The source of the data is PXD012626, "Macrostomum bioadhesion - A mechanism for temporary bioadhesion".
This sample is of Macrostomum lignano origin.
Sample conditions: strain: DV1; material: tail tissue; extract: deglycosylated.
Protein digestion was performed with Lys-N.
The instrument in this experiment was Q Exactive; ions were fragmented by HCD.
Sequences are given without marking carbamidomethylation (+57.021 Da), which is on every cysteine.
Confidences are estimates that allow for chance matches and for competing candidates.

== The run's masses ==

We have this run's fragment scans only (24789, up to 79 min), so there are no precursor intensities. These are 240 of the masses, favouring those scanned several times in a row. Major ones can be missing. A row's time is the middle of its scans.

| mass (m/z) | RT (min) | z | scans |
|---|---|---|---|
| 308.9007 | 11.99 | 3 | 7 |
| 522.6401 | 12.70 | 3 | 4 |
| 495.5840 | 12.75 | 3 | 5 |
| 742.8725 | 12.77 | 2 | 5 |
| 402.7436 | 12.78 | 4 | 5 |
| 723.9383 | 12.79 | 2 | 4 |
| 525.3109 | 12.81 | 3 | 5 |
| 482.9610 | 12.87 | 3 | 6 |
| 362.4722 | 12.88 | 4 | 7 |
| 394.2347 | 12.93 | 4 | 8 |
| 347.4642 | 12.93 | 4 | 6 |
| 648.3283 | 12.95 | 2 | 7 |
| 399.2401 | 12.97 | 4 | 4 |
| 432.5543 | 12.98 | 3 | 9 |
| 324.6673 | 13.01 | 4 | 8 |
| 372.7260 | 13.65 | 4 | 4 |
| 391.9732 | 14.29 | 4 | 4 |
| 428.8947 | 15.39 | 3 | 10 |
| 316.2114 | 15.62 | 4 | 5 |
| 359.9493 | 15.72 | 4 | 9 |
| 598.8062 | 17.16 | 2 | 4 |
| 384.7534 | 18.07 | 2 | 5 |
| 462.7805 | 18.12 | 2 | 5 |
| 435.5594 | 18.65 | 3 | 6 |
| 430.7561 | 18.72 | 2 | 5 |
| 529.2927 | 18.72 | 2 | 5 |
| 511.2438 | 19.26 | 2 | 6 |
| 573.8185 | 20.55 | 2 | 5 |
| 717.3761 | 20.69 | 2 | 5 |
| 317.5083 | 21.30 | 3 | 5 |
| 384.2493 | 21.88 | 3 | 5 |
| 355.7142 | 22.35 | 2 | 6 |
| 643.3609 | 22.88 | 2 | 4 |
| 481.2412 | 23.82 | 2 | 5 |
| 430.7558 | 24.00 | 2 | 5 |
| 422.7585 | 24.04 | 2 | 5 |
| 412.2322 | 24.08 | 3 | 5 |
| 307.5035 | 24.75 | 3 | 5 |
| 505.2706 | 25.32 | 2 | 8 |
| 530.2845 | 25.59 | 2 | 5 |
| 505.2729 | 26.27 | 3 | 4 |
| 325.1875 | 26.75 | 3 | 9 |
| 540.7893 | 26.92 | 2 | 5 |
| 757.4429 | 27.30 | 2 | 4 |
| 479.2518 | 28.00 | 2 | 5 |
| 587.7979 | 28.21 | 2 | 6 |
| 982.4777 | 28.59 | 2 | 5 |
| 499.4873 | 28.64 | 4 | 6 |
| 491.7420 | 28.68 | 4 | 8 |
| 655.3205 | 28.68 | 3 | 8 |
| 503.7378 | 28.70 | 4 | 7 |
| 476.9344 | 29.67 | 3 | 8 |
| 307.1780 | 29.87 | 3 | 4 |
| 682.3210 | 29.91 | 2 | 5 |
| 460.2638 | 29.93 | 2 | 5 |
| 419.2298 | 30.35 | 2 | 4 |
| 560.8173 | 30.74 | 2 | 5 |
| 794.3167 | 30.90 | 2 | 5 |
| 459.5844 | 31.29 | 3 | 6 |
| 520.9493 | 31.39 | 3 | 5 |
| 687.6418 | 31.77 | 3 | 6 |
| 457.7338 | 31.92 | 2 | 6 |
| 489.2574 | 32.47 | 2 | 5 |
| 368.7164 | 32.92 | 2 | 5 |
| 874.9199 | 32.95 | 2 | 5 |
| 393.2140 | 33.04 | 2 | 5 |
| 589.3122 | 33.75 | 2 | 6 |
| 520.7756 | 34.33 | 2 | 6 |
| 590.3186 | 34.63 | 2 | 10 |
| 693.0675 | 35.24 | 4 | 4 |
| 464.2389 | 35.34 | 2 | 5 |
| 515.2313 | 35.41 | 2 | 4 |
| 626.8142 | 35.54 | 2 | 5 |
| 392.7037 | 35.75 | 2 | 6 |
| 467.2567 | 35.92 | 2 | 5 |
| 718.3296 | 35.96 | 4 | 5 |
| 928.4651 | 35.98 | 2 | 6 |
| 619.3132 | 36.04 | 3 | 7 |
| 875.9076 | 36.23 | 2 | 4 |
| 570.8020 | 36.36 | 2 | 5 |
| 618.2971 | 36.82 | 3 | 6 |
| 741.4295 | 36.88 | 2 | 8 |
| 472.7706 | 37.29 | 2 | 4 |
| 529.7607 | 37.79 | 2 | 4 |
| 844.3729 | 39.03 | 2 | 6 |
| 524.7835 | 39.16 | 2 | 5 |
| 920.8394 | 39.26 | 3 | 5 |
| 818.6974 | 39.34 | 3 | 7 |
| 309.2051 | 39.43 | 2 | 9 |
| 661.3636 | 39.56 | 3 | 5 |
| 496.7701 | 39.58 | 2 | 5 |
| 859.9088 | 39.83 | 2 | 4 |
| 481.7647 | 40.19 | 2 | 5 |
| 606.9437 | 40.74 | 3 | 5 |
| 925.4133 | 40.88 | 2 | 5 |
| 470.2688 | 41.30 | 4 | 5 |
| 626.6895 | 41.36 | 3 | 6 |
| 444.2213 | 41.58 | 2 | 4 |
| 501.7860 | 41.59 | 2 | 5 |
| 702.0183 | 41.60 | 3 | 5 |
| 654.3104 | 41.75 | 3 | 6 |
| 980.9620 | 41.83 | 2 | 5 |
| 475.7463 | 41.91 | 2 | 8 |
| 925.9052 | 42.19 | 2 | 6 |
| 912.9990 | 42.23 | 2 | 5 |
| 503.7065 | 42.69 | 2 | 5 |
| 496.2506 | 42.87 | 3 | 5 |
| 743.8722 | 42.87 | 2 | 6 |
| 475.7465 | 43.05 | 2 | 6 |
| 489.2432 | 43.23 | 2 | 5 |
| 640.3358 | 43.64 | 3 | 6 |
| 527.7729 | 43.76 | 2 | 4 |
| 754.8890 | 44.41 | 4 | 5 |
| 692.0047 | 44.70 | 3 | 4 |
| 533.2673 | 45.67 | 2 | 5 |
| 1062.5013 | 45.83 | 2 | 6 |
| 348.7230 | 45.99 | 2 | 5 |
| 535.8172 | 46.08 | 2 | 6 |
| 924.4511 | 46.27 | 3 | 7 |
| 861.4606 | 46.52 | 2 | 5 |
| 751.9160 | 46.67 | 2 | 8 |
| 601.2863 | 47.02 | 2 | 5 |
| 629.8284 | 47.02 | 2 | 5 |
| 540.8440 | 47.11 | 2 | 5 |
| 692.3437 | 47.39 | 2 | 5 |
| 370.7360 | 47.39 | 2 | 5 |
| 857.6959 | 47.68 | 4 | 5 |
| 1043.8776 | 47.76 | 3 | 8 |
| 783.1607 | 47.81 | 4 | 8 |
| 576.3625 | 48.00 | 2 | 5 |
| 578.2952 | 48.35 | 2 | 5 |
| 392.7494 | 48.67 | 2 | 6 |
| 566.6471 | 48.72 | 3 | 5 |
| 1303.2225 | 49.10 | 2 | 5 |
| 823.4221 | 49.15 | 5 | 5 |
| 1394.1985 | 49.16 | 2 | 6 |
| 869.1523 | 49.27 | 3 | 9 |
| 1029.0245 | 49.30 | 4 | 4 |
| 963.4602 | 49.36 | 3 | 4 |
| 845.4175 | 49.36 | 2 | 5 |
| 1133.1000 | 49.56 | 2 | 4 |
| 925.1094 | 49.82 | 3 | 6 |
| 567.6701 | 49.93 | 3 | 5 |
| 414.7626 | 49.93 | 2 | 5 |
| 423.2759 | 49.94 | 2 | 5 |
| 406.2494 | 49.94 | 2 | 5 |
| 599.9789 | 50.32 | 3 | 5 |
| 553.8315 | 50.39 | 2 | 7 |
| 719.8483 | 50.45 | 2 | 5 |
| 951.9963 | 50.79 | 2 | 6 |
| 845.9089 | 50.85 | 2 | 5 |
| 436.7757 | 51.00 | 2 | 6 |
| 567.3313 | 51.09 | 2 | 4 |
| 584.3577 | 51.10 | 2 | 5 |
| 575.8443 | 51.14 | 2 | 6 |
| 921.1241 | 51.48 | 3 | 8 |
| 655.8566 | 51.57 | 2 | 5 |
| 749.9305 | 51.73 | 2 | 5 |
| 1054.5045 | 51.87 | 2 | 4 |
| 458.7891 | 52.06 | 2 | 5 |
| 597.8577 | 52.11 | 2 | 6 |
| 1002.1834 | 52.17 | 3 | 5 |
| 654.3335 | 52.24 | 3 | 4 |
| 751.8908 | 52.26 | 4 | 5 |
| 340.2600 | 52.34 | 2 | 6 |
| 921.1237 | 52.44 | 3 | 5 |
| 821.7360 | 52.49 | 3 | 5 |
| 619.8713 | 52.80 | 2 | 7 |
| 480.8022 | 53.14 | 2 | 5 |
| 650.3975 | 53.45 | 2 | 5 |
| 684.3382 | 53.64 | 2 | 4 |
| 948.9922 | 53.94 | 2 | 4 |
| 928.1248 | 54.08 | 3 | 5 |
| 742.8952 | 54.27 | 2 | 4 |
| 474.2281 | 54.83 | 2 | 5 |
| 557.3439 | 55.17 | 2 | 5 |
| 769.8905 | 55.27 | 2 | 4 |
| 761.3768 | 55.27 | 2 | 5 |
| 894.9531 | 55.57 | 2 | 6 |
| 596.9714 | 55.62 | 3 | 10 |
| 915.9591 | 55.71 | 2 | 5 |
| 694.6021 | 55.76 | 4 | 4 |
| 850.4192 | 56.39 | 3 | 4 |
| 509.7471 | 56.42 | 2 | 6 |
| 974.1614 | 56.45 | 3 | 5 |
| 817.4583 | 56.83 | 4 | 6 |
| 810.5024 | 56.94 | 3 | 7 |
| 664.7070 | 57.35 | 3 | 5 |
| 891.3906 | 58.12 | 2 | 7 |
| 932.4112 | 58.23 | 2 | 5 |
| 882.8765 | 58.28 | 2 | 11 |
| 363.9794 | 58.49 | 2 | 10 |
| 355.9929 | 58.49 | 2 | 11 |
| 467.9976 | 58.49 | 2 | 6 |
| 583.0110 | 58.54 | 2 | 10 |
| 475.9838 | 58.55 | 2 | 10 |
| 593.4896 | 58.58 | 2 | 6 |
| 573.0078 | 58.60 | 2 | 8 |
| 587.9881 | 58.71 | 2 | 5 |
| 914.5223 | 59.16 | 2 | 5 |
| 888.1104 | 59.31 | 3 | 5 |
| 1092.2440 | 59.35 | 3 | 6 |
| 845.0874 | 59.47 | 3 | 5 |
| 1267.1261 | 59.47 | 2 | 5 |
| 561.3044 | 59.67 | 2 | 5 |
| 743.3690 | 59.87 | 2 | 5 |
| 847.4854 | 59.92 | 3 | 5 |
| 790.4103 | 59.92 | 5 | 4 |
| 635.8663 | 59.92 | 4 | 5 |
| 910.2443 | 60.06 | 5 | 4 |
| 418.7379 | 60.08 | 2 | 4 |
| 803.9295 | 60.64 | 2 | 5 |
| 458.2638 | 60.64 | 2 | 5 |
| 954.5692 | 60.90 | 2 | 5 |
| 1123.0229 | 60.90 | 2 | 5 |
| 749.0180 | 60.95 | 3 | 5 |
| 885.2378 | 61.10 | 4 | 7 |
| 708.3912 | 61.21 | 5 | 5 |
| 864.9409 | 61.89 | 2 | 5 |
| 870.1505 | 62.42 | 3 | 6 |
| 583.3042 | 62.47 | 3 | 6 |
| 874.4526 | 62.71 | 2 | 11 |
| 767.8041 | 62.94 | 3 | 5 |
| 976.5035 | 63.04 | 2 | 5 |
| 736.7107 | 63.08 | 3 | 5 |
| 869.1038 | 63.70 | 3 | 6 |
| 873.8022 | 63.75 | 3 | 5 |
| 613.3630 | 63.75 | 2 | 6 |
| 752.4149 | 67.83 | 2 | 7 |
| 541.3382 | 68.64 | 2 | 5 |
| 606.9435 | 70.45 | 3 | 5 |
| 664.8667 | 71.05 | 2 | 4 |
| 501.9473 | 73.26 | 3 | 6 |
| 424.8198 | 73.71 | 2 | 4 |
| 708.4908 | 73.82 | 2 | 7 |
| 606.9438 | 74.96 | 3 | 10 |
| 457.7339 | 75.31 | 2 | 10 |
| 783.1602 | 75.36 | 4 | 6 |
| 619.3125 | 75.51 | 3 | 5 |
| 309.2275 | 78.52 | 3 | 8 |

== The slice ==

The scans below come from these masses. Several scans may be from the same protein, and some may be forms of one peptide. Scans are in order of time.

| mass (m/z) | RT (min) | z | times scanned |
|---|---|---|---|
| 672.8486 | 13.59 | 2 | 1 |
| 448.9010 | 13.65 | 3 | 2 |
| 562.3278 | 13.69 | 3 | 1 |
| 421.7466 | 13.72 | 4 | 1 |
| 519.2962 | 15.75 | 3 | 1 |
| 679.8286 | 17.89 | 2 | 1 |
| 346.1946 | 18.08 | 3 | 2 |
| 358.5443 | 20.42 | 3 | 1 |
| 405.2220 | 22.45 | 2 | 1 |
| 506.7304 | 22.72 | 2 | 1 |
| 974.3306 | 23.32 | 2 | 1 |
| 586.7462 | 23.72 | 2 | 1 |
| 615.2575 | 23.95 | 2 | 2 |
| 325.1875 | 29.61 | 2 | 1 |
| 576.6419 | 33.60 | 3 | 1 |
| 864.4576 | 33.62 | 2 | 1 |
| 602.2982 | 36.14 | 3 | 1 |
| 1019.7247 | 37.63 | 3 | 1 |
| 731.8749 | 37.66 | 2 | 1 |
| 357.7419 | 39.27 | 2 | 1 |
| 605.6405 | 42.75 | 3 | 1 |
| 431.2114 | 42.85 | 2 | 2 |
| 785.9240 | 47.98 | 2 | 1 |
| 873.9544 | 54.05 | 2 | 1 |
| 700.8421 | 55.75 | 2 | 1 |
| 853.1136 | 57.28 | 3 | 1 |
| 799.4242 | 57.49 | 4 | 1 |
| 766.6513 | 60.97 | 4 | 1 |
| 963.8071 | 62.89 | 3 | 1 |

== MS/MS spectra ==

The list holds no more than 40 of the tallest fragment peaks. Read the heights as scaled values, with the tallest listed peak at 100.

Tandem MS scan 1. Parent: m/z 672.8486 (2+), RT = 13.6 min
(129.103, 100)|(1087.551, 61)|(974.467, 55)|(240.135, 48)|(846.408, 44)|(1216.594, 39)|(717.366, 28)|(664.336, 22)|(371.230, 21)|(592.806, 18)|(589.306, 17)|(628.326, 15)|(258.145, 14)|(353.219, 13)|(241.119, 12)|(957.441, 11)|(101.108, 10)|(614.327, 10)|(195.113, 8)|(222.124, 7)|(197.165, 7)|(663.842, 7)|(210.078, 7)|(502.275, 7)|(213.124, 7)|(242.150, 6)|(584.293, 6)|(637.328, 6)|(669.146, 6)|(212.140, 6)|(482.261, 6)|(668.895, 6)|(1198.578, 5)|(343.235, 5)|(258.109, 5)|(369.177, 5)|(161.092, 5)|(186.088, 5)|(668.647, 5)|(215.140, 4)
Candidate: KEIQEQSRANAA [high, 99%]
Source protein: EF-hand domain-containing protein (A0A1I8GCD0)
Fragment assignments:
- 1087.551: y10
- 974.467: y9
- 240.135: b2-H2O
- 846.408: y8
- 1216.594: y11
- 717.366: y7
- 664.336: prec-NH3++
- 371.230: b3
- 592.806: b10++
- 589.306: y6
- 628.326: b5
- 258.145: b2
- 353.219: b3-H2O
- 241.119: b2-NH3
- 957.441: y9-NH3
- 101.108: a1
- 663.842: prec-H2O++
- 502.275: y5
- 242.150: int. IQ
- 584.293: b10-NH3++
- 482.261: b4-NH3
- 1198.578: y11-H2O
- 343.235: a3
- 258.109: y3-NH3
- 161.092: y2
- 186.088: int. AN

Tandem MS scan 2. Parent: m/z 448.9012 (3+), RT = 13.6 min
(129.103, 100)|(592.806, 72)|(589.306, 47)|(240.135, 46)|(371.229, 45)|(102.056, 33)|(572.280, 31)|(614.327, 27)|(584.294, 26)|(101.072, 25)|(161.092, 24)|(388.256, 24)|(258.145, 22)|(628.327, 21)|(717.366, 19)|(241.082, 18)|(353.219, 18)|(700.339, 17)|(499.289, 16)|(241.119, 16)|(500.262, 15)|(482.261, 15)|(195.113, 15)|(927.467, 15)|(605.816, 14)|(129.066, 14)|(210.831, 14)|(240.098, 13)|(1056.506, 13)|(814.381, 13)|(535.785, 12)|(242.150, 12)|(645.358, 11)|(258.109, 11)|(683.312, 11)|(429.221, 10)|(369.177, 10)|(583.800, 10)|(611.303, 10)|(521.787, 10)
The same neutral mass as scan 1, at another charge and at about the same time. The peaks in common include that scan's b2, b3, b5, b10++, y2, y6 and y7.
Candidate: KEIQEQSRANAA [high, 99%]
Source protein: EF-hand domain-containing protein (A0A1I8GCD0)
Fragment assignments:
- 592.806: b10++
- 589.306: y6
- 240.135: b2-H2O
- 371.229: b3
- 102.056: imm E
- 572.280: y6-NH3
- 584.294: b10-NH3++
- 101.072: imm Q
- 161.092: y2
- 258.145: b2
- 628.327: b5
- 717.366: y7
- 353.219: b3-H2O
- 700.339: y7-NH3
- 499.289: b4
- 241.119: b2-NH3
- 500.262: b8++
- 482.261: b4-NH3
- 535.785: b9++
- 242.150: int. IQ
- 258.109: y3-NH3
- 429.221: int. SRAN
- 583.800: b10-H2O++
- 611.303: b5-NH3

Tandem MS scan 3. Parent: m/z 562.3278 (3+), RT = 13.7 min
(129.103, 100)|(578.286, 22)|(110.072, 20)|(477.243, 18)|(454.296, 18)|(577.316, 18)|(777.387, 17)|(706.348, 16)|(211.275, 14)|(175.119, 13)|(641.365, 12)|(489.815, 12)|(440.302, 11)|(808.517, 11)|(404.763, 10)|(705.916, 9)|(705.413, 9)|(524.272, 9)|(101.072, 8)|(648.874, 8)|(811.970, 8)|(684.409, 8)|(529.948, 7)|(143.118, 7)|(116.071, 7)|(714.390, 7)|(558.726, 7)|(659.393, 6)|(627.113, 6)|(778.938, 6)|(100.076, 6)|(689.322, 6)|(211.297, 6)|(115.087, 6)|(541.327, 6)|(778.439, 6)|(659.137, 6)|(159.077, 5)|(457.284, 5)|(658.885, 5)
Candidate: KKGRAPVAVAQTGSASR as its M+1 isotope [high, 99%]
Source protein: Reverse transcriptase domain-containing protein (A0A1I8IEC7)
Fragment assignments:
- 129.103: b2++
- 578.286: y6
- 477.243: y5
- 454.296: b9++
- 777.387: y8
- 706.348: y7
- 175.119: y1
- 489.815: b10++
- 808.517: b8
- 404.763: b8++
- 101.072: imm Q
- 714.390: y15++
- 778.938: y16++ 13C
- 689.322: y7-NH3
- 778.439: y16++
- 159.077: int. TG

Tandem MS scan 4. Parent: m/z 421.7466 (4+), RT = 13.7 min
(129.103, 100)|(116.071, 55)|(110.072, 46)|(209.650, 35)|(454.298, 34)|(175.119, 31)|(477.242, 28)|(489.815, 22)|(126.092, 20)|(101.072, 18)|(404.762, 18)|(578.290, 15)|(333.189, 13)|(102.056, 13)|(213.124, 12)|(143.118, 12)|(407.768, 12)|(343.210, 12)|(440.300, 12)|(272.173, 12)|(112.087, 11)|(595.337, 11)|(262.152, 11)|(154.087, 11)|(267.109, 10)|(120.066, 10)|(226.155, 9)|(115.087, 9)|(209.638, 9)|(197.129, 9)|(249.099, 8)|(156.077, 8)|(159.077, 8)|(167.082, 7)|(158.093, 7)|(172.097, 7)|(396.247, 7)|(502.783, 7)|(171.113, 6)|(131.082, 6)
Candidate: KKGRAPVAVAQTGSASR [high, 99%]
Source protein: Reverse transcriptase domain-containing protein (A0A1I8IEC7)
Fragment assignments:
- 129.103: b2++
- 454.298: b9++
- 175.119: y1
- 477.242: y5
- 489.815: b10++
- 101.072: imm Q
- 404.762: b8++
- 578.290: y6
- 333.189: y3
- 143.118: int. VA-CO
- 112.087: imm R-NH3
- 262.152: y2
- 197.129: int. PV
- 159.077: int. TG
- 158.093: y1-NH3
- 396.247: b8-NH3++
- 171.113: int. VA
- 131.082: int. TG-CO

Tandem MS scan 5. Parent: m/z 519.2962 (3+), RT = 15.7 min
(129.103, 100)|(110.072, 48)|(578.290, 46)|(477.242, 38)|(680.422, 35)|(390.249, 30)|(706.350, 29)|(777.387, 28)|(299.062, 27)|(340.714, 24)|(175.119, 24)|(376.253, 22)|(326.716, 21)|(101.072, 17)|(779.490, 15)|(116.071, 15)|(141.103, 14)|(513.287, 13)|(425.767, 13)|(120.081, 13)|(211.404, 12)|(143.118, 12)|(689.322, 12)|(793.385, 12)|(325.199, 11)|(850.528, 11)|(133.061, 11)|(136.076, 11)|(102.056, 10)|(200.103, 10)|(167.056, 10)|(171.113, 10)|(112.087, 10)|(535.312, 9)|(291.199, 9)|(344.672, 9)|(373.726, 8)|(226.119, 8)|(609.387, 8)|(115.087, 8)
Compared with scan 4, this peptide measures about 128.09 Da lighter. Shared peaks include scan 4's y1, y5 and y6. Moved by the same mass, divided by the ion's charge: that scan's b8++ to 340.714 (b7++ here), b9++ to 390.249 (b8++ here), b10++ to 425.767 (b9++ here).
Candidate: KGRAPVAVAQTGSASR [fairly high, 90%]
Source protein: Reverse transcriptase domain-containing protein (A0A1I8IEC7)
Fragment assignments:
- 578.290: y6
- 477.242: y5
- 680.422: b7
- 390.249: b8++
- 706.350: y7
- 777.387: y8
- 340.714: b7++
- 175.119: y1
- 101.072: imm Q
- 779.490: b8
- 513.287: prec-H2O+++
- 425.767: b9++
- 143.118: int. VA-CO
- 689.322: y7-NH3
- 325.199: b3-NH3
- 850.528: b9
- 200.103: int. AQ
- 171.113: int. VA
- 112.087: imm R-NH3
- 344.672: y7-H2O++
- 609.387: b6

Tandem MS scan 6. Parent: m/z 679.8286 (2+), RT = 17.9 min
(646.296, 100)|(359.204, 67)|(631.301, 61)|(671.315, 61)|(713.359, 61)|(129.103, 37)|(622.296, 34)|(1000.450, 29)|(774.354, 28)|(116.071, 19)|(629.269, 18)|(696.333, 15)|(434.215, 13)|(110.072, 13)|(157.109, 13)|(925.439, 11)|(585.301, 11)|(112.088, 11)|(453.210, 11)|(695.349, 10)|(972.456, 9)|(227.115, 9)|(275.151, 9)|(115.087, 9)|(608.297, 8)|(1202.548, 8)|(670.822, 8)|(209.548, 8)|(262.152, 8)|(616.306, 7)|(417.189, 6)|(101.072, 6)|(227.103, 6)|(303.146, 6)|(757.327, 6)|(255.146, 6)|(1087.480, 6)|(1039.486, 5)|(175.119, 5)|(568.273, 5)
Candidate: RYNPDQPESRP [high, 99%]
Source protein: Succinate dehydrogenase [ubiquinone] iron-sulfur subunit, mitochondrial (A0A1I8JFW3)
Fragment assignments:
- 646.296: b5
- 359.204: y3
- 671.315: prec-NH3++
- 713.359: y6
- 622.296: b10++
- 1000.450: b8
- 774.354: b6
- 116.071: y1
- 629.269: b5-NH3
- 696.333: y6-NH3
- 434.215: b3
- 925.439: y8
- 585.301: y5
- 112.088: imm R-NH3
- 695.349: y6-H2O
- 972.456: a8
- 1202.548: y10
- 670.822: prec-H2O++
- 417.189: b3-NH3
- 101.072: imm Q
- 227.103: int. PE
- 303.146: b2-NH3
- 757.327: b6-NH3
- 255.146: y2-NH3
- 1087.480: b9
- 1039.486: y9
- 568.273: y5-NH3

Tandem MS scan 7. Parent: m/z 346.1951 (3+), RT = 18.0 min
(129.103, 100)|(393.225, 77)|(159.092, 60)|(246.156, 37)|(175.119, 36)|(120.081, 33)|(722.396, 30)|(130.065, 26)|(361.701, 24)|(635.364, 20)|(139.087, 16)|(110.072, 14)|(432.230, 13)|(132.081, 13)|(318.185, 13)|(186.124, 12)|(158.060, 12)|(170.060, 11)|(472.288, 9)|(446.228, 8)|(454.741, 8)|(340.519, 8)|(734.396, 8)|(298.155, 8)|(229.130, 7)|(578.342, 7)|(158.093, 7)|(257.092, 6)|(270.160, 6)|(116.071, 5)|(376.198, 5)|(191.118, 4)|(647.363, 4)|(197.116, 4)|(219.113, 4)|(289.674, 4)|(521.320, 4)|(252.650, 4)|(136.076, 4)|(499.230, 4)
Candidate: KWSGGKFAR [high, 99%]
Source protein: Uncharacterized protein (BOX15_Mlig011635g2, A0A267E785)
Fragment assignments:
- 393.225: y3
- 159.092: imm W
- 246.156: y2
- 175.119: y1
- 120.081: imm F
- 722.396: y7
- 361.701: y7++
- 635.364: y6
- 318.185: y6++
- 186.124: int. GK
- 446.228: y8-NH3++
- 454.741: y8++
- 340.519: prec-NH3+++
- 298.155: b2-NH3
- 229.130: y2-NH3
- 578.342: y5
- 158.093: b2++
- 376.198: y3-NH3
- 191.118: int. FA-CO
- 197.116: y3++
- 219.113: int. FA
- 289.674: y5++
- 521.320: y4
- 252.650: y4-NH3++
- 499.230: b5-NH3

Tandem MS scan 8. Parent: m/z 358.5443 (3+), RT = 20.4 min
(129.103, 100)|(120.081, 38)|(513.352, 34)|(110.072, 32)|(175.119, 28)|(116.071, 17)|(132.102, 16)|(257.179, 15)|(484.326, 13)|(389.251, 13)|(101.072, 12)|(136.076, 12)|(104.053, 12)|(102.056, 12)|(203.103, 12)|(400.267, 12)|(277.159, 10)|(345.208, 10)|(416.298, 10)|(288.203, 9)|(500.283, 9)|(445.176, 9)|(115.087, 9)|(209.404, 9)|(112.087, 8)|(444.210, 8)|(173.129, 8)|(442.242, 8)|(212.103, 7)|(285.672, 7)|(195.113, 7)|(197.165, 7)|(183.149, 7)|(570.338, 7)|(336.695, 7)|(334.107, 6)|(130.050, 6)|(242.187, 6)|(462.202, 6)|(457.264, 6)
Candidate: KMSDVPKRI [high, 99%]
Source protein: EF-hand domain-containing protein (A0A1I8GCD0)
Fragment assignments:
- 513.352: y4
- 132.102: y1
- 257.179: y4++
- 104.053: imm M
- 416.298: y3
- 288.203: y2
- 445.176: b4-NH3
- 112.087: imm R-NH3
- 462.202: b4

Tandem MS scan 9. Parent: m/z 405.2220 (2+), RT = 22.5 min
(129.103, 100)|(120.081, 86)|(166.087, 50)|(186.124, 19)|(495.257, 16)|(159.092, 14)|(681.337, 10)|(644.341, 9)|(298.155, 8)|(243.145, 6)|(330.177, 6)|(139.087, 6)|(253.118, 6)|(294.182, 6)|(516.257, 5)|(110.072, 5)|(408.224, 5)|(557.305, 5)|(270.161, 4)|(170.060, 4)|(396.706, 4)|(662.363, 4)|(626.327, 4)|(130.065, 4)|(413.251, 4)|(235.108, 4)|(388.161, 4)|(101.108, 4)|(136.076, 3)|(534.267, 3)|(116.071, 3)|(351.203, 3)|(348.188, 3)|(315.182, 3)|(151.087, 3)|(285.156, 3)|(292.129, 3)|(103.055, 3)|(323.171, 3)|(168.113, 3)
Relative to scan 7, this peptide measures about 227.13 Da lighter. Moved by the same mass: scan 7's y3 to 166.087 (y1 here), y4 to 294.182 (y2 here), y5 to 351.203 (y3 here), y6 to 408.224 (y4 here), y7 to 495.257 (y5 here).
Candidate: KWSGGKF [fairly high, 90%]
Source protein: Uncharacterized protein (BOX15_Mlig011635g2, A0A267E785)
Fragment assignments:
- 120.081: imm F
- 166.087: y1
- 186.124: int. GK
- 495.257: y5
- 159.092: imm W
- 681.337: y6
- 298.155: b2-NH3
- 243.145: int. GGK
- 330.177: int. SGGK
- 294.182: y2
- 516.257: b5
- 408.224: y4
- 396.706: prec-NH3++
- 388.161: int. WSGG
- 101.108: a1
- 351.203: y3
- 315.182: b2

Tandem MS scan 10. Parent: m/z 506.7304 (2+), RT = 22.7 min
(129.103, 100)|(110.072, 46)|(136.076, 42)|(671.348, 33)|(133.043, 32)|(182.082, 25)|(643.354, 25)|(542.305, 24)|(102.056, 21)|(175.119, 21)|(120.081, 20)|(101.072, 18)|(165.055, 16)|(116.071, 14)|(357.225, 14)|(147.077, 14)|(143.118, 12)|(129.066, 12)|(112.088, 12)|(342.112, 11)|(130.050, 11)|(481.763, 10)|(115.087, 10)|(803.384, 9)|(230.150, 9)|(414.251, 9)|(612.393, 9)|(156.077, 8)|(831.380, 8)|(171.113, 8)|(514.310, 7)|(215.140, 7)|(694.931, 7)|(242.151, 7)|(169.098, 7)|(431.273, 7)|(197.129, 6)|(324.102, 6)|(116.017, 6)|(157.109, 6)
Candidate: RSIGQECY [high, 99%]
Source protein: Uncharacterized protein (BOX15_Mlig011635g2, A0A267E785)
Fragment assignments:
- 136.076: imm Y
- 671.348: b6
- 133.043: imm C(cam)
- 182.082: y1
- 643.354: a6
- 542.305: b5
- 102.056: imm E
- 101.072: imm Q
- 357.225: b3
- 112.088: imm R-NH3
- 342.112: y2
- 803.384: a7
- 414.251: b4
- 831.380: b7
- 514.310: a5
- 324.102: y2-H2O

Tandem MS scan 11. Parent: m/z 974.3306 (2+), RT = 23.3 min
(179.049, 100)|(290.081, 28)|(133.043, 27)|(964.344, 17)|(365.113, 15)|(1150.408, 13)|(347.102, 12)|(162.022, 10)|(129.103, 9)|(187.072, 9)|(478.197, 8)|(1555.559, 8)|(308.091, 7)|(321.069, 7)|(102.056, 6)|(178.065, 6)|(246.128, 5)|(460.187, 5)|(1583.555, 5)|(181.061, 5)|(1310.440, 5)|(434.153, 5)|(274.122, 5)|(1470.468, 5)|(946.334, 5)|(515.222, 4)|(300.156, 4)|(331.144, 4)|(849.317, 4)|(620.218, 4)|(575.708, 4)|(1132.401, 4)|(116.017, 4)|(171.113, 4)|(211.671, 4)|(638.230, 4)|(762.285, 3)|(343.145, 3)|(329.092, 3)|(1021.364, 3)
Candidate: ENDRCSSDGECCLGEC [high, 99%]
Source protein: Uncharacterized protein (BOX15_Mlig011635g2, A0A267E785)
Fragment assignments:
- 179.049: y1
- 290.081: y2-H2O
- 133.043: imm C(cam)
- 964.344: b8
- 365.113: y3
- 1150.408: b10
- 347.102: y3-H2O
- 187.072: int. GE
- 478.197: y4
- 1555.559: a13
- 308.091: y2
- 321.069: int. CC
- 102.056: a1
- 246.128: int. CL-CO
- 460.187: y4-H2O
- 1583.555: b13
- 1310.440: b11
- 434.153: int. CCL
- 274.122: int. CL
- 1470.468: b12
- 946.334: b8-H2O
- 515.222: b4
- 300.156: int. LGE
- 331.144: int. CLG
- 849.317: b7
- 620.218: y5-H2O
- 575.708: b10++
- 1132.401: b10-H2O
- 171.113: int. LG
- 638.230: y5
- 762.285: b6
- 1021.364: b9

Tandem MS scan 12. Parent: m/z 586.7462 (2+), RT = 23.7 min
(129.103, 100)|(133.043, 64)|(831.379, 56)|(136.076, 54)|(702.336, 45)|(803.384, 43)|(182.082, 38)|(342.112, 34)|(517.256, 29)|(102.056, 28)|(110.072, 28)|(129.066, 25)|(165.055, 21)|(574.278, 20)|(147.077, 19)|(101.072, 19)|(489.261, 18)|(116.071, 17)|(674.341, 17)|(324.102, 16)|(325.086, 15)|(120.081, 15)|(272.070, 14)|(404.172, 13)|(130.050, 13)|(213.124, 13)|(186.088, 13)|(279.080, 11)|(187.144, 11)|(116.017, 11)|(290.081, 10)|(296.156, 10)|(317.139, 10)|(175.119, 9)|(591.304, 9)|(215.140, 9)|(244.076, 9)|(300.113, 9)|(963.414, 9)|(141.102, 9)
Compared with scan 10, the neutral mass is about 160.03 Da heavier. Shared peaks include that scan's y1 and y2. Moved by the same mass: scan 10's b3 to 517.256 (b4 here), b4 to 574.278 (b5 here), b5 to 702.336 (b6 here), b6 to 831.379 (b7 here).
Candidate: CRSIGQECY [high, 99%]
Source protein: Uncharacterized protein (BOX15_Mlig011635g2, A0A267E785)
Fragment assignments:
- 133.043: a1
- 831.379: b7
- 136.076: imm Y
- 702.336: b6
- 803.384: a7
- 182.082: y1
- 342.112: y2
- 517.256: b4
- 102.056: imm E
- 574.278: b5
- 101.072: imm Q
- 489.261: a4
- 674.341: a6
- 324.102: y2-H2O
- 272.070: int. EC-H2O
- 404.172: b3
- 186.088: int. GQ
- 290.081: int. EC
- 317.139: b2
- 300.113: b2-NH3

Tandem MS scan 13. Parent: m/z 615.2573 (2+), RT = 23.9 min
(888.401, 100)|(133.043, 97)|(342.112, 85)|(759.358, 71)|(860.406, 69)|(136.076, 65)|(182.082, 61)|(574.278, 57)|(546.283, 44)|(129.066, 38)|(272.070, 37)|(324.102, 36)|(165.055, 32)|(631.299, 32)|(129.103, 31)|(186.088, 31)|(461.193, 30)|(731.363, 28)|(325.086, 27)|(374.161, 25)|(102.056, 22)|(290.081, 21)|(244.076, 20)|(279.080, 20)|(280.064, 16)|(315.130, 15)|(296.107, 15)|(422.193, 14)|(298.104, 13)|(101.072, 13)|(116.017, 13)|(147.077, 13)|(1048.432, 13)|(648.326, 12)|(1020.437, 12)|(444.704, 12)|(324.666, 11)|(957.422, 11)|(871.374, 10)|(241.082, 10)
Against scan 12, the neutral mass is about 57.02 Da heavier. Recurring here: scan 12's y1 and y2. Shifted by that mass: scan 12's b2 to 374.161 (b3 here), b3 to 461.193 (b4 here), b4 to 574.278 (b5 here), b5 to 631.299 (b6 here), b6 to 759.358 (b7 here).
Candidate: GCRSIGQECY [high, 99%]
Source protein: Uncharacterized protein (BOX15_Mlig011635g2, A0A267E785)
Fragment assignments:
- 888.401: b8
- 133.043: imm C(cam)
- 342.112: y2
- 759.358: b7
- 860.406: a8
- 136.076: imm Y
- 182.082: y1
- 574.278: b5
- 546.283: a5
- 272.070: int. EC-H2O
- 324.102: y2-H2O
- 631.299: b6
- 186.088: int. GQ
- 461.193: b4
- 731.363: a7
- 374.161: b3
- 102.056: imm E
- 290.081: int. EC
- 315.130: int. GQE
- 101.072: imm Q
- 1048.432: b9
- 1020.437: a9
- 444.704: b8++
- 871.374: b8-NH3

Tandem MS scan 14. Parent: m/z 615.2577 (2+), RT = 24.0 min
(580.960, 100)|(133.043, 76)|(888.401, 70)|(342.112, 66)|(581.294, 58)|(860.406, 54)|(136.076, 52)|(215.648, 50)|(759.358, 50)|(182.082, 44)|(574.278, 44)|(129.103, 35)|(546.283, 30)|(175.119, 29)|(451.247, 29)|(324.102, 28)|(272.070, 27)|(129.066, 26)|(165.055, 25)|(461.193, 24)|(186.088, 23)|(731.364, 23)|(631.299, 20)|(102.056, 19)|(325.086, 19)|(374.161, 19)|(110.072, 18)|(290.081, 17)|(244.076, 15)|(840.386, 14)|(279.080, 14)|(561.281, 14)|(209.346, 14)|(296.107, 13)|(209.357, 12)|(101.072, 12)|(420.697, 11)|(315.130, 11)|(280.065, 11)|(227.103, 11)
The same precursor as scan 13 and at about the same time. Shared peaks include scan 13's b3, b4, b5, b6, b7, b8, y1 and y2.
Candidate: GCRSIGQECY [high, 99%]
Source protein: Uncharacterized protein (BOX15_Mlig011635g2, A0A267E785)
Fragment assignments:
- 133.043: imm C(cam)
- 888.401: b8
- 342.112: y2
- 860.406: a8
- 136.076: imm Y
- 759.358: b7
- 182.082: y1
- 574.278: b5
- 546.283: a5
- 324.102: y2-H2O
- 461.193: b4
- 731.364: a7
- 631.299: b6
- 102.056: imm E
- 374.161: b3
- 101.072: imm Q
- 315.130: int. GQE

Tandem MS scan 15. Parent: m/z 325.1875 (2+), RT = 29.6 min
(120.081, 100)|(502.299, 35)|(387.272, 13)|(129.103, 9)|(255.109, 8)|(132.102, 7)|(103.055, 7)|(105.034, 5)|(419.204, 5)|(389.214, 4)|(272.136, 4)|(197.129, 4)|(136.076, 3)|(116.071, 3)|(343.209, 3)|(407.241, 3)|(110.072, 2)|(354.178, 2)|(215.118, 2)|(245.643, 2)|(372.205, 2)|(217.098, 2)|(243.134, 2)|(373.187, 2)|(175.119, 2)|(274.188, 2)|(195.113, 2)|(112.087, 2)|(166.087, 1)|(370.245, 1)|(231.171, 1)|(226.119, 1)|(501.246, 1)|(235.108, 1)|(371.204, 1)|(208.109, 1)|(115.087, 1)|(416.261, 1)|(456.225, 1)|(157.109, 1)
Candidate: none found

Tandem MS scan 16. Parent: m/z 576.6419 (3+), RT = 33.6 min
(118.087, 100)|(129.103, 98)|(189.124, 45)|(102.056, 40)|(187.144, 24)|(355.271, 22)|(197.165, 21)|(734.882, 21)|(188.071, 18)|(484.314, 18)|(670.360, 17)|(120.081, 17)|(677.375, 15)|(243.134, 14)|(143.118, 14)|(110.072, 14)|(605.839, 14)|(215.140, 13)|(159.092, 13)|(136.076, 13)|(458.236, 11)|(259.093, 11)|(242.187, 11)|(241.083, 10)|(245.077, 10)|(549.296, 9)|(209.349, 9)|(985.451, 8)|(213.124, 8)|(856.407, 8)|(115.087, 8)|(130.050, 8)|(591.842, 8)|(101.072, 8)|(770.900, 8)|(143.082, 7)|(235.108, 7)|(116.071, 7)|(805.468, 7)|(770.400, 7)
Candidate: KIIEGPSKDELEEAAV [high, 99%]
Source protein: RIIa domain-containing protein (A0A1I8IAU9)
Fragment assignments:
- 118.087: y1
- 189.124: y2
- 102.056: imm E
- 355.271: b3
- 734.882: b13++
- 484.314: b4
- 670.360: b12++
- 605.839: b11++
- 242.187: b2
- 549.296: b10++
- 770.900: b14++ 13C
- 770.400: b14++

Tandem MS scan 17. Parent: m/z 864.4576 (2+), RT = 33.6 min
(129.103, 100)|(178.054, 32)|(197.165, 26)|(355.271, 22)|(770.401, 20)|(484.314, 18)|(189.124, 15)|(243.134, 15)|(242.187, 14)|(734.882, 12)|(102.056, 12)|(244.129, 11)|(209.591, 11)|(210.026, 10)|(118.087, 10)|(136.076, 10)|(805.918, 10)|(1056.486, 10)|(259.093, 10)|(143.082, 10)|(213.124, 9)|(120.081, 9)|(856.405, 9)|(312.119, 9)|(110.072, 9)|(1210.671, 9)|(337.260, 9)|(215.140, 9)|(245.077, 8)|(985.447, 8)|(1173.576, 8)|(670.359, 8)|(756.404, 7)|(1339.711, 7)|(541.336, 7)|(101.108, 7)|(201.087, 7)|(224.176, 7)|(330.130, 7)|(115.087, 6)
The same neutral mass as scan 16, at another charge and at about the same time. Recurring here: scan 16's b2, b3, b4, b12++, b13++, b14++, y1 and y2.
Candidate: KIIEGPSKDELEEAAV [high, 99%]
Source protein: RIIa domain-containing protein (A0A1I8IAU9)
Fragment assignments:
- 355.271: b3
- 770.401: b14++
- 484.314: b4
- 189.124: y2
- 242.187: b2
- 734.882: b13++
- 102.056: imm E
- 118.087: y1
- 805.918: b15++
- 312.119: int. EEA-H2O
- 1210.671: b11
- 337.260: b3-H2O
- 670.359: b12++
- 1339.711: b12
- 541.336: b5
- 101.108: a1
- 224.176: b2-H2O
- 330.130: int. EEA

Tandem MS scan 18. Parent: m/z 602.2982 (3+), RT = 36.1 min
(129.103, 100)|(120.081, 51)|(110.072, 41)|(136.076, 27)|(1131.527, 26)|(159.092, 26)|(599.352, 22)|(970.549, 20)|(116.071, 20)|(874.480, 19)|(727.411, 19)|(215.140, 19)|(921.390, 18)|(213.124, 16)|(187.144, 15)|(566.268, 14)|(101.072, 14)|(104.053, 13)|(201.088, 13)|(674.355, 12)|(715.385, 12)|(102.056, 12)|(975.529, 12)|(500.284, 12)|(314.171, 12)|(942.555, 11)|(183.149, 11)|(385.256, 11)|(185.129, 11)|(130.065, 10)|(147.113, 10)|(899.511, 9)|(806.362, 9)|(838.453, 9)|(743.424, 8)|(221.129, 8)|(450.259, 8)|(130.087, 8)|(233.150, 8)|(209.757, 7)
Candidate: KTLAEMPIDEARYHM [low, 60%]
Source protein: Hsp90 chaperone protein kinase-targeting subunit (BOX15_Mlig012752g2, A0A267DQN6), if the peptide is right
Fragment assignments:
- 110.072: imm H
- 136.076: imm Y
- 1131.527: y9
- 921.390: y7
- 213.124: b2-NH3
- 566.268: y9++
- 104.053: imm M
- 674.355: b6
- 102.056: imm E
- 314.171: int. LAE
- 806.362: y6

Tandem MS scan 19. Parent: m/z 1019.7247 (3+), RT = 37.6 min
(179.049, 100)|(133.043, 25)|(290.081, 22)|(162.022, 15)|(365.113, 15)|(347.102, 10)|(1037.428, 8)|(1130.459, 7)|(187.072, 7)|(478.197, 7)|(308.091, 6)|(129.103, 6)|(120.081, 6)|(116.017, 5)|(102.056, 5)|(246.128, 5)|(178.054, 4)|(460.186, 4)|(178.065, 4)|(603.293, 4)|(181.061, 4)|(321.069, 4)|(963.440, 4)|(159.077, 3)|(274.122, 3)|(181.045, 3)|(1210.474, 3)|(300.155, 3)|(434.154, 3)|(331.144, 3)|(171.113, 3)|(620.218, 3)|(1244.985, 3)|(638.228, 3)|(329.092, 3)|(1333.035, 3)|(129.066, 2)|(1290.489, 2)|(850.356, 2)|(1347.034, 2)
Relative to scan 11, the neutral mass is about 1109.51 Da heavier. Recurring here: that scan's y1, y2, y3, y4 and y5. Shifted by that mass, divided by the ion's charge: that scan's b10++ to 1130.459 (b20++ here).
Candidate: KGGTCVSCLFENDRCSSDGECCLGEC [fairly high, 90%]
Source protein: Uncharacterized protein (BOX15_Mlig011635g2, A0A267E785)
Fragment assignments:
- 179.049: y1
- 133.043: imm C(cam)
- 290.081: y2-H2O
- 365.113: y3
- 347.102: y3-H2O
- 1037.428: b18++
- 1130.459: b20++
- 187.072: int. GE
- 478.197: y4
- 308.091: y2
- 120.081: imm F
- 102.056: imm E
- 246.128: int. CL-CO
- 460.186: y4-H2O
- 603.293: b6
- 321.069: int. CC
- 963.440: b9
- 159.077: int. GT
- 274.122: int. CL
- 1210.474: b21++
- 300.155: int. LGE
- 434.154: int. CCL
- 331.144: int. CLG
- 171.113: int. LG
- 620.218: y5-H2O
- 638.228: y5
- 1290.489: b22++
- 850.356: b8
- 1347.034: b23++

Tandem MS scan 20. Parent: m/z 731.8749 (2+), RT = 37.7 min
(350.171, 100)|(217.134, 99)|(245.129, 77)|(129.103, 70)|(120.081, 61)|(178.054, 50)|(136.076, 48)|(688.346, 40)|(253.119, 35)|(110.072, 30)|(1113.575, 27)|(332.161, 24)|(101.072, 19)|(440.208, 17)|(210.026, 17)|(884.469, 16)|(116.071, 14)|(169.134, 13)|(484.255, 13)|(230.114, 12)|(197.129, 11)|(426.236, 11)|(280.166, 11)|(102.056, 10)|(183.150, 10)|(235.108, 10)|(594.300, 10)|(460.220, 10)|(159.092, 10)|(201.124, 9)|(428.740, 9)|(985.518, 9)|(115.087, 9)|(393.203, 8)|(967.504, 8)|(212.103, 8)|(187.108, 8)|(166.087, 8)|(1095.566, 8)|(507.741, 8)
Candidate: KIGGMSNPVTQPFS [fairly high, 90%]
Source protein: EGF-like domain-containing protein (A0A1I8HEF0)
Fragment assignments:
- 350.171: y3
- 120.081: imm F
- 688.346: b7
- 253.119: y2
- 1113.575: b11
- 332.161: y3-H2O
- 101.072: imm Q
- 884.469: b9
- 484.255: b10-H2O++
- 426.236: int. PVTQ
- 235.108: y2-H2O
- 460.220: y4-H2O
- 985.518: b10
- 393.203: b8++
- 967.504: b10-H2O
- 1095.566: b11-H2O

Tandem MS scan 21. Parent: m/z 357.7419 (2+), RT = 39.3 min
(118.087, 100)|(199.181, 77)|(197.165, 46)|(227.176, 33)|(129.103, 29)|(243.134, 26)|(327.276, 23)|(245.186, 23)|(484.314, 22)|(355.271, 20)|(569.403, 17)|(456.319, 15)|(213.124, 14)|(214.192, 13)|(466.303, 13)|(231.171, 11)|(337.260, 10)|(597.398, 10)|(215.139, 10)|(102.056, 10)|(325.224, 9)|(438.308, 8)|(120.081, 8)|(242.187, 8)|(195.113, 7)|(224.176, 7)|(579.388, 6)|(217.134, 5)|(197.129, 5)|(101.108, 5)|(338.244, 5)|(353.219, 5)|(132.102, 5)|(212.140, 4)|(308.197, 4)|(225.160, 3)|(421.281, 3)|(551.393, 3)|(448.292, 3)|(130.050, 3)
Candidate: GLISLLV [very low, 10%] or GLLSILV [very low, 10%] or GIISLIV [very low, 10%] or GILSLIV [very low, 10%]
The I/L forms fit the peaks equally well.
Source protein: Pyruvate kinase (BOX15_Mlig009984g1, A0A267F274), if the peptide is right
Fragment assignments, taking the likeliest candidate:
- 118.087: y1
- 484.314: b5
- 569.403: a6
- 456.319: a5
- 466.303: b5-H2O
- 231.171: y2
- 597.398: b6
- 579.388: b6-H2O
- 353.219: b4-H2O

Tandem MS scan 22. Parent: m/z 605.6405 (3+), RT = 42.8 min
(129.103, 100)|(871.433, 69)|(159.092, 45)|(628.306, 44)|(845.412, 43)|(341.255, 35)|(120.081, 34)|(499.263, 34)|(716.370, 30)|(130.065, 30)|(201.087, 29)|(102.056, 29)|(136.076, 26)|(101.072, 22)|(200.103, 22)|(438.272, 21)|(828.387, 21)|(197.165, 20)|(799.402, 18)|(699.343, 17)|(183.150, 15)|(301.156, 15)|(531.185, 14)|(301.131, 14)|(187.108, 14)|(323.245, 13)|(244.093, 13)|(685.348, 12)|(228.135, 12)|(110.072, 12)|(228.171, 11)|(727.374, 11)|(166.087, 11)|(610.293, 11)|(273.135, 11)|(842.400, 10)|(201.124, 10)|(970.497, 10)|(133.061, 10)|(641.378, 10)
Candidate: KVINWDDVENRLDQA [high, 99%]
Source protein: superoxide dismutase (A0A1I8HE25)
Fragment assignments:
- 871.433: b7
- 159.092: imm W
- 845.412: y7
- 341.255: b3
- 499.263: int. VENR
- 716.370: y6
- 201.087: y2-NH3
- 102.056: imm E
- 101.072: imm Q
- 200.103: y2-H2O
- 438.272: b4-NH3
- 828.387: y7-NH3
- 799.402: b13++
- 699.343: y6-NH3
- 531.185: int. NWDD
- 301.131: int. NW
- 323.245: b3-H2O
- 244.093: int. EN
- 685.348: b11++
- 228.135: int. IN
- 228.171: b2
- 273.135: int. NW-CO
- 970.497: b8
- 641.378: b5

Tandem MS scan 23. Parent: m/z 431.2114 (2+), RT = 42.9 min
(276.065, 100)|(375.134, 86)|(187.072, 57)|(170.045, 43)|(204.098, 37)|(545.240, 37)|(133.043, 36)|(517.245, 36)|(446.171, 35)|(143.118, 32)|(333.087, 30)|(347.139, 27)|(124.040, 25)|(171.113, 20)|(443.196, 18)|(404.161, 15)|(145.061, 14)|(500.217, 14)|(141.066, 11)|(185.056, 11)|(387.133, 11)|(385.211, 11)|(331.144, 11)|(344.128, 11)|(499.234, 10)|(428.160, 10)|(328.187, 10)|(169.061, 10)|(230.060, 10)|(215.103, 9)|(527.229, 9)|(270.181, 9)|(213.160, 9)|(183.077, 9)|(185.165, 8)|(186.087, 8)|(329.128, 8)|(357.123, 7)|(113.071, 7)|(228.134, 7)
Candidate: CDVLGLNA [high, 98%]
Source protein: EF-hand domain-containing protein (A0A1I8GCD0)
Fragment assignments:
- 276.065: b2
- 375.134: b3
- 187.072: y2-NH3
- 204.098: y2
- 545.240: b5
- 133.043: a1
- 517.245: a5
- 143.118: int. LG-CO
- 347.139: a3
- 171.113: int. LG
- 385.211: int. DVLG
- 328.187: int. DVL
- 215.103: int. DV
- 527.229: b5-H2O
- 270.181: int. VLG
- 213.160: int. VL
- 185.165: int. VL-CO
- 186.087: y2-H2O
- 357.123: b3-H2O
- 228.134: int. LN

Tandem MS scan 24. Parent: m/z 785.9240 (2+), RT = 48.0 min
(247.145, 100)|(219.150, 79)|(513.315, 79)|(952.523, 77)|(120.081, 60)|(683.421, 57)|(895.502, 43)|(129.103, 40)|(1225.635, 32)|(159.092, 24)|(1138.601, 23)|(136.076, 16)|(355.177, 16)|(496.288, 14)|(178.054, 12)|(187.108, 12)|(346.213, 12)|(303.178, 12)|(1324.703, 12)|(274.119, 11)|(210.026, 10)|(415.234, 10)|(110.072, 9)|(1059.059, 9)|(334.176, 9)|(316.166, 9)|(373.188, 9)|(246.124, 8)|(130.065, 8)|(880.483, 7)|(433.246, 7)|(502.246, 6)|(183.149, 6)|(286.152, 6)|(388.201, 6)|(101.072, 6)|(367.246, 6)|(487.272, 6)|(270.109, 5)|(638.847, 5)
Candidate: no reliable match

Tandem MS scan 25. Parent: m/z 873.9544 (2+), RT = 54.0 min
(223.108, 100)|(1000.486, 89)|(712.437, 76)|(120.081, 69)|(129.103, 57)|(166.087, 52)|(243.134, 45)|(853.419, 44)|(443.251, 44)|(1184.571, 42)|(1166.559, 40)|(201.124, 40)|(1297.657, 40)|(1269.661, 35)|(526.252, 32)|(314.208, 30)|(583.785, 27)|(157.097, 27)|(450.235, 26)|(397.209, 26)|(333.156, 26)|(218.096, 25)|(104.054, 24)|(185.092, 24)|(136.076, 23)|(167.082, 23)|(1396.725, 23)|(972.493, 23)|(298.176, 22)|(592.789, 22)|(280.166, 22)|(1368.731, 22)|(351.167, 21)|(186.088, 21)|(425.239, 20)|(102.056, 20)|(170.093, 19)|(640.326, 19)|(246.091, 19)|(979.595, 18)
Candidate: KLGVNSIPGIEEVNMF [low, 55%]
Source protein: Transcription factor BTF3 (BOX15_Mlig001463g4, A0A267E5I4), if the peptide is right
Fragment assignments:
- 712.437: b7
- 120.081: imm F
- 166.087: y1
- 104.054: imm M
- 425.239: b9-NH3++
- 102.056: imm E
- 979.595: b10

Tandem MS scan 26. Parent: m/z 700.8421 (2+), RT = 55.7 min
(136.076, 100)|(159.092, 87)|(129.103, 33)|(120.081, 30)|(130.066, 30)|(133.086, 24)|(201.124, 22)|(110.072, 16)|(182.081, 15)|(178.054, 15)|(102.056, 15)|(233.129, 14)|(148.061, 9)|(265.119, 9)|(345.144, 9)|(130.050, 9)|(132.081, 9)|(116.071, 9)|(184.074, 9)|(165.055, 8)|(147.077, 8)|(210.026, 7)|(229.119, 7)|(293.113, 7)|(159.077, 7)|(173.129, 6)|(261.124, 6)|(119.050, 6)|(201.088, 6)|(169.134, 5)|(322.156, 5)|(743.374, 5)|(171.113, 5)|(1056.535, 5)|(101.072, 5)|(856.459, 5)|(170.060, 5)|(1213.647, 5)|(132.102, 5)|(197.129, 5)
Candidate: KEAWDLLAEYY [fairly high, 90%]
Source protein: ubiquitinyl hydrolase 1 (A0A1I8I947)
Fragment assignments:
- 136.076: imm Y
- 159.092: imm W
- 182.081: y1
- 102.056: imm E
- 345.144: y2
- 743.374: b6
- 1056.535: b9
- 856.459: b7

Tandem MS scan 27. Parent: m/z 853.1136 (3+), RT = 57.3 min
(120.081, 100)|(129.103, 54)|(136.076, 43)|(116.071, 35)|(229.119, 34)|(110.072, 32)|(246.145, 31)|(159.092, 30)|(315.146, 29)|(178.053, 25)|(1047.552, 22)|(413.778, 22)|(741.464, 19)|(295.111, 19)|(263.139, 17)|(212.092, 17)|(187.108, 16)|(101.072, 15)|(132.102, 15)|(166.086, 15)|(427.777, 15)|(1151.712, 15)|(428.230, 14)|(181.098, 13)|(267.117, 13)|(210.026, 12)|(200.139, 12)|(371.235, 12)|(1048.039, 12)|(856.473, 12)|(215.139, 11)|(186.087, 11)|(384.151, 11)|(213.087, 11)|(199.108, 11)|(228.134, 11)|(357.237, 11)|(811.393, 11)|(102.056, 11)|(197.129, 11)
Candidate: KRLTELLPTVWNQMGPDNFANL [fairly high, 90%]
Source protein: Transcription factor BTF3 (BOX15_Mlig001463g4, A0A267E5I4)
Fragment assignments:
- 120.081: imm F
- 229.119: y2-NH3
- 246.145: y2
- 159.092: imm W
- 1047.552: b18++
- 741.464: b6
- 101.072: imm Q
- 132.102: y1
- 427.777: b7++
- 1151.712: b10
- 371.235: b6++
- 384.151: int. GPDN
- 228.134: y2-H2O
- 102.056: imm E

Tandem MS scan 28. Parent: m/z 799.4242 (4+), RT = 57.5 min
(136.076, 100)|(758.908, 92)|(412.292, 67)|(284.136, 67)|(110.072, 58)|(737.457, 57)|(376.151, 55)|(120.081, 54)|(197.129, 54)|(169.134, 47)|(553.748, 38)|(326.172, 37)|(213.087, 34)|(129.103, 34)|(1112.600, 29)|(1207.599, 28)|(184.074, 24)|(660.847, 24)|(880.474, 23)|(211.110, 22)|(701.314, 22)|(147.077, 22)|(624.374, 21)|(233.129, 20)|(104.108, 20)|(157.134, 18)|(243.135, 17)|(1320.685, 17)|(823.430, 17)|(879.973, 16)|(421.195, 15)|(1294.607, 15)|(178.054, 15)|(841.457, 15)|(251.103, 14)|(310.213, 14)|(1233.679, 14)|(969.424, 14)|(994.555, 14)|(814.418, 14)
Candidate: KAVLPDLPYDYSALEPVISADIMRLHHQ as its M+3 isotope [fairly high, 90%]
Source protein: superoxide dismutase (A0A1I8HE25)
Fragment assignments:
- 136.076: imm Y
- 758.908: y13++
- 412.292: b4
- 284.136: y2
- 110.072: imm H
- 737.457: b7
- 376.151: int. PYD
- 197.129: int. PV
- 169.134: int. PV-CO
- 326.172: int. LPD
- 213.087: int. PD
- 1112.600: b10
- 1207.599: y10
- 660.847: y11++
- 880.474: y15++ 13C
- 701.314: int. PDLPYD
- 147.077: y1
- 624.374: b6
- 243.135: int. LE
- 1320.685: y11
- 823.430: y14++
- 879.973: y15++
- 421.195: y3
- 251.103: int. YS
- 310.213: int. VLP
- 814.418: y14-H2O++

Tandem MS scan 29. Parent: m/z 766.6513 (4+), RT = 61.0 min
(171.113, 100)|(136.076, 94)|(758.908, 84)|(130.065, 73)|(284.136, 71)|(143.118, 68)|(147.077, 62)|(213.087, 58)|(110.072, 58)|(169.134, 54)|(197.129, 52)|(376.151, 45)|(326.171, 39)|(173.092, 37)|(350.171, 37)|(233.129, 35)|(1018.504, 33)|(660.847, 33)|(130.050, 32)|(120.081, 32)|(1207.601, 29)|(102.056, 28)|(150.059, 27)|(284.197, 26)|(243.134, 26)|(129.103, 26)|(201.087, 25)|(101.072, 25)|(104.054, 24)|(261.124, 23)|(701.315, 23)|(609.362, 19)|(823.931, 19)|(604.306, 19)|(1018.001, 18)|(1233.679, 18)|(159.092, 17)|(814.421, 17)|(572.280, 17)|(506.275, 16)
Candidate: AVLPDLPYDYSALEPVISADIMRLHHQ [fairly high, 90%]
Source protein: superoxide dismutase (A0A1I8HE25)
Fragment assignments:
- 171.113: b2
- 136.076: imm Y
- 758.908: y13++
- 284.136: y2
- 143.118: a2
- 147.077: y1
- 213.087: int. PD
- 110.072: imm H
- 169.134: int. PV-CO
- 197.129: int. PV
- 376.151: int. PYD
- 326.171: int. LPD
- 233.129: int. PY-CO
- 660.847: y11++
- 130.050: y1-NH3
- 1207.601: y10
- 102.056: imm E
- 284.197: b3
- 243.134: int. LE
- 101.072: imm Q
- 104.054: imm M
- 261.124: int. PY
- 701.315: int. PDLPYD
- 609.362: b6
- 604.306: y10++
- 814.421: y14-H2O++
- 506.275: y13+++

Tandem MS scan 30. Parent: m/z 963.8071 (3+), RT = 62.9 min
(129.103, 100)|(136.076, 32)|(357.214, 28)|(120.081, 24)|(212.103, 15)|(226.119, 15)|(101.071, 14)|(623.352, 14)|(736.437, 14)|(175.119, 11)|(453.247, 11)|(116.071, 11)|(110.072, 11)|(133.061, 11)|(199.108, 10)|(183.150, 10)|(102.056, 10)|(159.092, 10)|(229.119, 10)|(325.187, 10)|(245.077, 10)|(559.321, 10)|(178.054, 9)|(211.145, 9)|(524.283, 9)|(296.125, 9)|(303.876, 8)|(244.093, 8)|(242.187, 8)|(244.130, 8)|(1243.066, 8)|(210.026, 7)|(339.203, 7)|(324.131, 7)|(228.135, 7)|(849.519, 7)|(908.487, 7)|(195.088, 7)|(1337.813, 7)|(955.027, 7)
Candidate: no confident match

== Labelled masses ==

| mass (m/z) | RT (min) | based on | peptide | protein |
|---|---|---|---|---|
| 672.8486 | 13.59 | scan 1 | KEIQEQSRANAA | EF-hand domain-containing protein (A0A1I8GCD0) |
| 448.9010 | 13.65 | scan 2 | KEIQEQSRANAA | EF-hand domain-containing protein (A0A1I8GCD0) |
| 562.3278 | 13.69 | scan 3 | KKGRAPVAVAQTGSASR as its M+1 isotope | Reverse transcriptase domain-containing protein (A0A1I8IEC7) |
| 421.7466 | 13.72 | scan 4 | KKGRAPVAVAQTGSASR | Reverse transcriptase domain-containing protein (A0A1I8IEC7) |
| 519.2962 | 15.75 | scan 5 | KGRAPVAVAQTGSASR | Reverse transcriptase domain-containing protein (A0A1I8IEC7) |
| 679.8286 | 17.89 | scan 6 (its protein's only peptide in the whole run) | RYNPDQPESRP | Succinate dehydrogenase [ubiquinone] iron-sulfur subunit, mitochondrial (A0A1I8JFW3) (rests on one peptide) |
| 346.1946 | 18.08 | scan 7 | KWSGGKFAR | Uncharacterized protein (A0A267E785) |
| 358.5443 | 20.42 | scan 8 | KMSDVPKRI | EF-hand domain-containing protein (A0A1I8GCD0) |
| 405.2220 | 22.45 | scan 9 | KWSGGKF | Uncharacterized protein (A0A267E785) |
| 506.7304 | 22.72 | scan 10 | RSIGQECY | Uncharacterized protein (A0A267E785) |
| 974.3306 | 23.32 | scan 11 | ENDRCSSDGECCLGEC | Uncharacterized protein (A0A267E785) |
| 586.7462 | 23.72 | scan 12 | CRSIGQECY | Uncharacterized protein (A0A267E785) |
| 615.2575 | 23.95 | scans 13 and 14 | GCRSIGQECY | Uncharacterized protein (A0A267E785) |
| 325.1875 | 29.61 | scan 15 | unknown | - |
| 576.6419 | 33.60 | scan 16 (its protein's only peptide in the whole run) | KIIEGPSKDELEEAAV | RIIa domain-containing protein (A0A1I8IAU9) (rests on one peptide) |
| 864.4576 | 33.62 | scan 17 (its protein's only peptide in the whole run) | KIIEGPSKDELEEAAV | RIIa domain-containing protein (A0A1I8IAU9) (rests on one peptide) |
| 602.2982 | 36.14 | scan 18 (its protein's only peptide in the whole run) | KTLAEMPIDEARYHM (uncertain) | Hsp90 chaperone protein kinase-targeting subunit (A0A267DQN6), if the peptide is right (rests on one peptide) |
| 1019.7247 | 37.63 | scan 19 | KGGTCVSCLFENDRCSSDGECCLGEC | Uncharacterized protein (A0A267E785) |
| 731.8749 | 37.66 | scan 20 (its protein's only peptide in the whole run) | KIGGMSNPVTQPFS | EGF-like domain-containing protein (A0A1I8HEF0) (rests on one peptide) |
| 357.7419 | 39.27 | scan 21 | GLISLLV (only a guess) | Pyruvate kinase (A0A267F274), if the peptide is right |
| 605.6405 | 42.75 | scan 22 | KVINWDDVENRLDQA | superoxide dismutase (A0A1I8HE25) |
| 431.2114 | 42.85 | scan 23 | CDVLGLNA | EF-hand domain-containing protein (A0A1I8GCD0) |
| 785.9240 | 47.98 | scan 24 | unknown | - |
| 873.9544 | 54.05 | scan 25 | KLGVNSIPGIEEVNMF (uncertain) | Transcription factor BTF3 (A0A267E5I4), if the peptide is right |
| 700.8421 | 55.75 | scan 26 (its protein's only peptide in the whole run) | KEAWDLLAEYY | ubiquitinyl hydrolase 1 (A0A1I8I947) (rests on one peptide) |
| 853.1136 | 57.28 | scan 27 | KRLTELLPTVWNQMGPDNFANL | Transcription factor BTF3 (A0A267E5I4) |
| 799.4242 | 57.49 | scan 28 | KAVLPDLPYDYSALEPVISADIMRLHHQ as its M+3 isotope | superoxide dismutase (A0A1I8HE25) |
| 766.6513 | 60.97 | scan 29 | AVLPDLPYDYSALEPVISADIMRLHHQ | superoxide dismutase (A0A1I8HE25) |
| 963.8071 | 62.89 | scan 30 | unknown | - |

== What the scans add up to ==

- Scans 1, 2, 8 and 23: 3 peptides of EF-hand domain-containing protein (A0A1I8GCD0). These scans cover residues 59-78 and 113-121 of its 171 residues.
- Scans 3, 4 and 5: 2 peptides of Reverse transcriptase domain-containing protein (A0A1I8IEC7). These scans cover residues 567-583 of its 1344 residues.
- Scans 7, 9, 10, 11, 12, 13, 14 and 19: 7 peptides of Uncharacterized protein (BOX15_Mlig011635g2, A0A267E785). These scans cover residues 22-31 and 51-85 of its 90 residues.
- Scans 22, 28 and 29: 3 peptides of superoxide dismutase (A0A1I8HE25). These scans cover residues 134-161 and 315-329 of its 432 residues.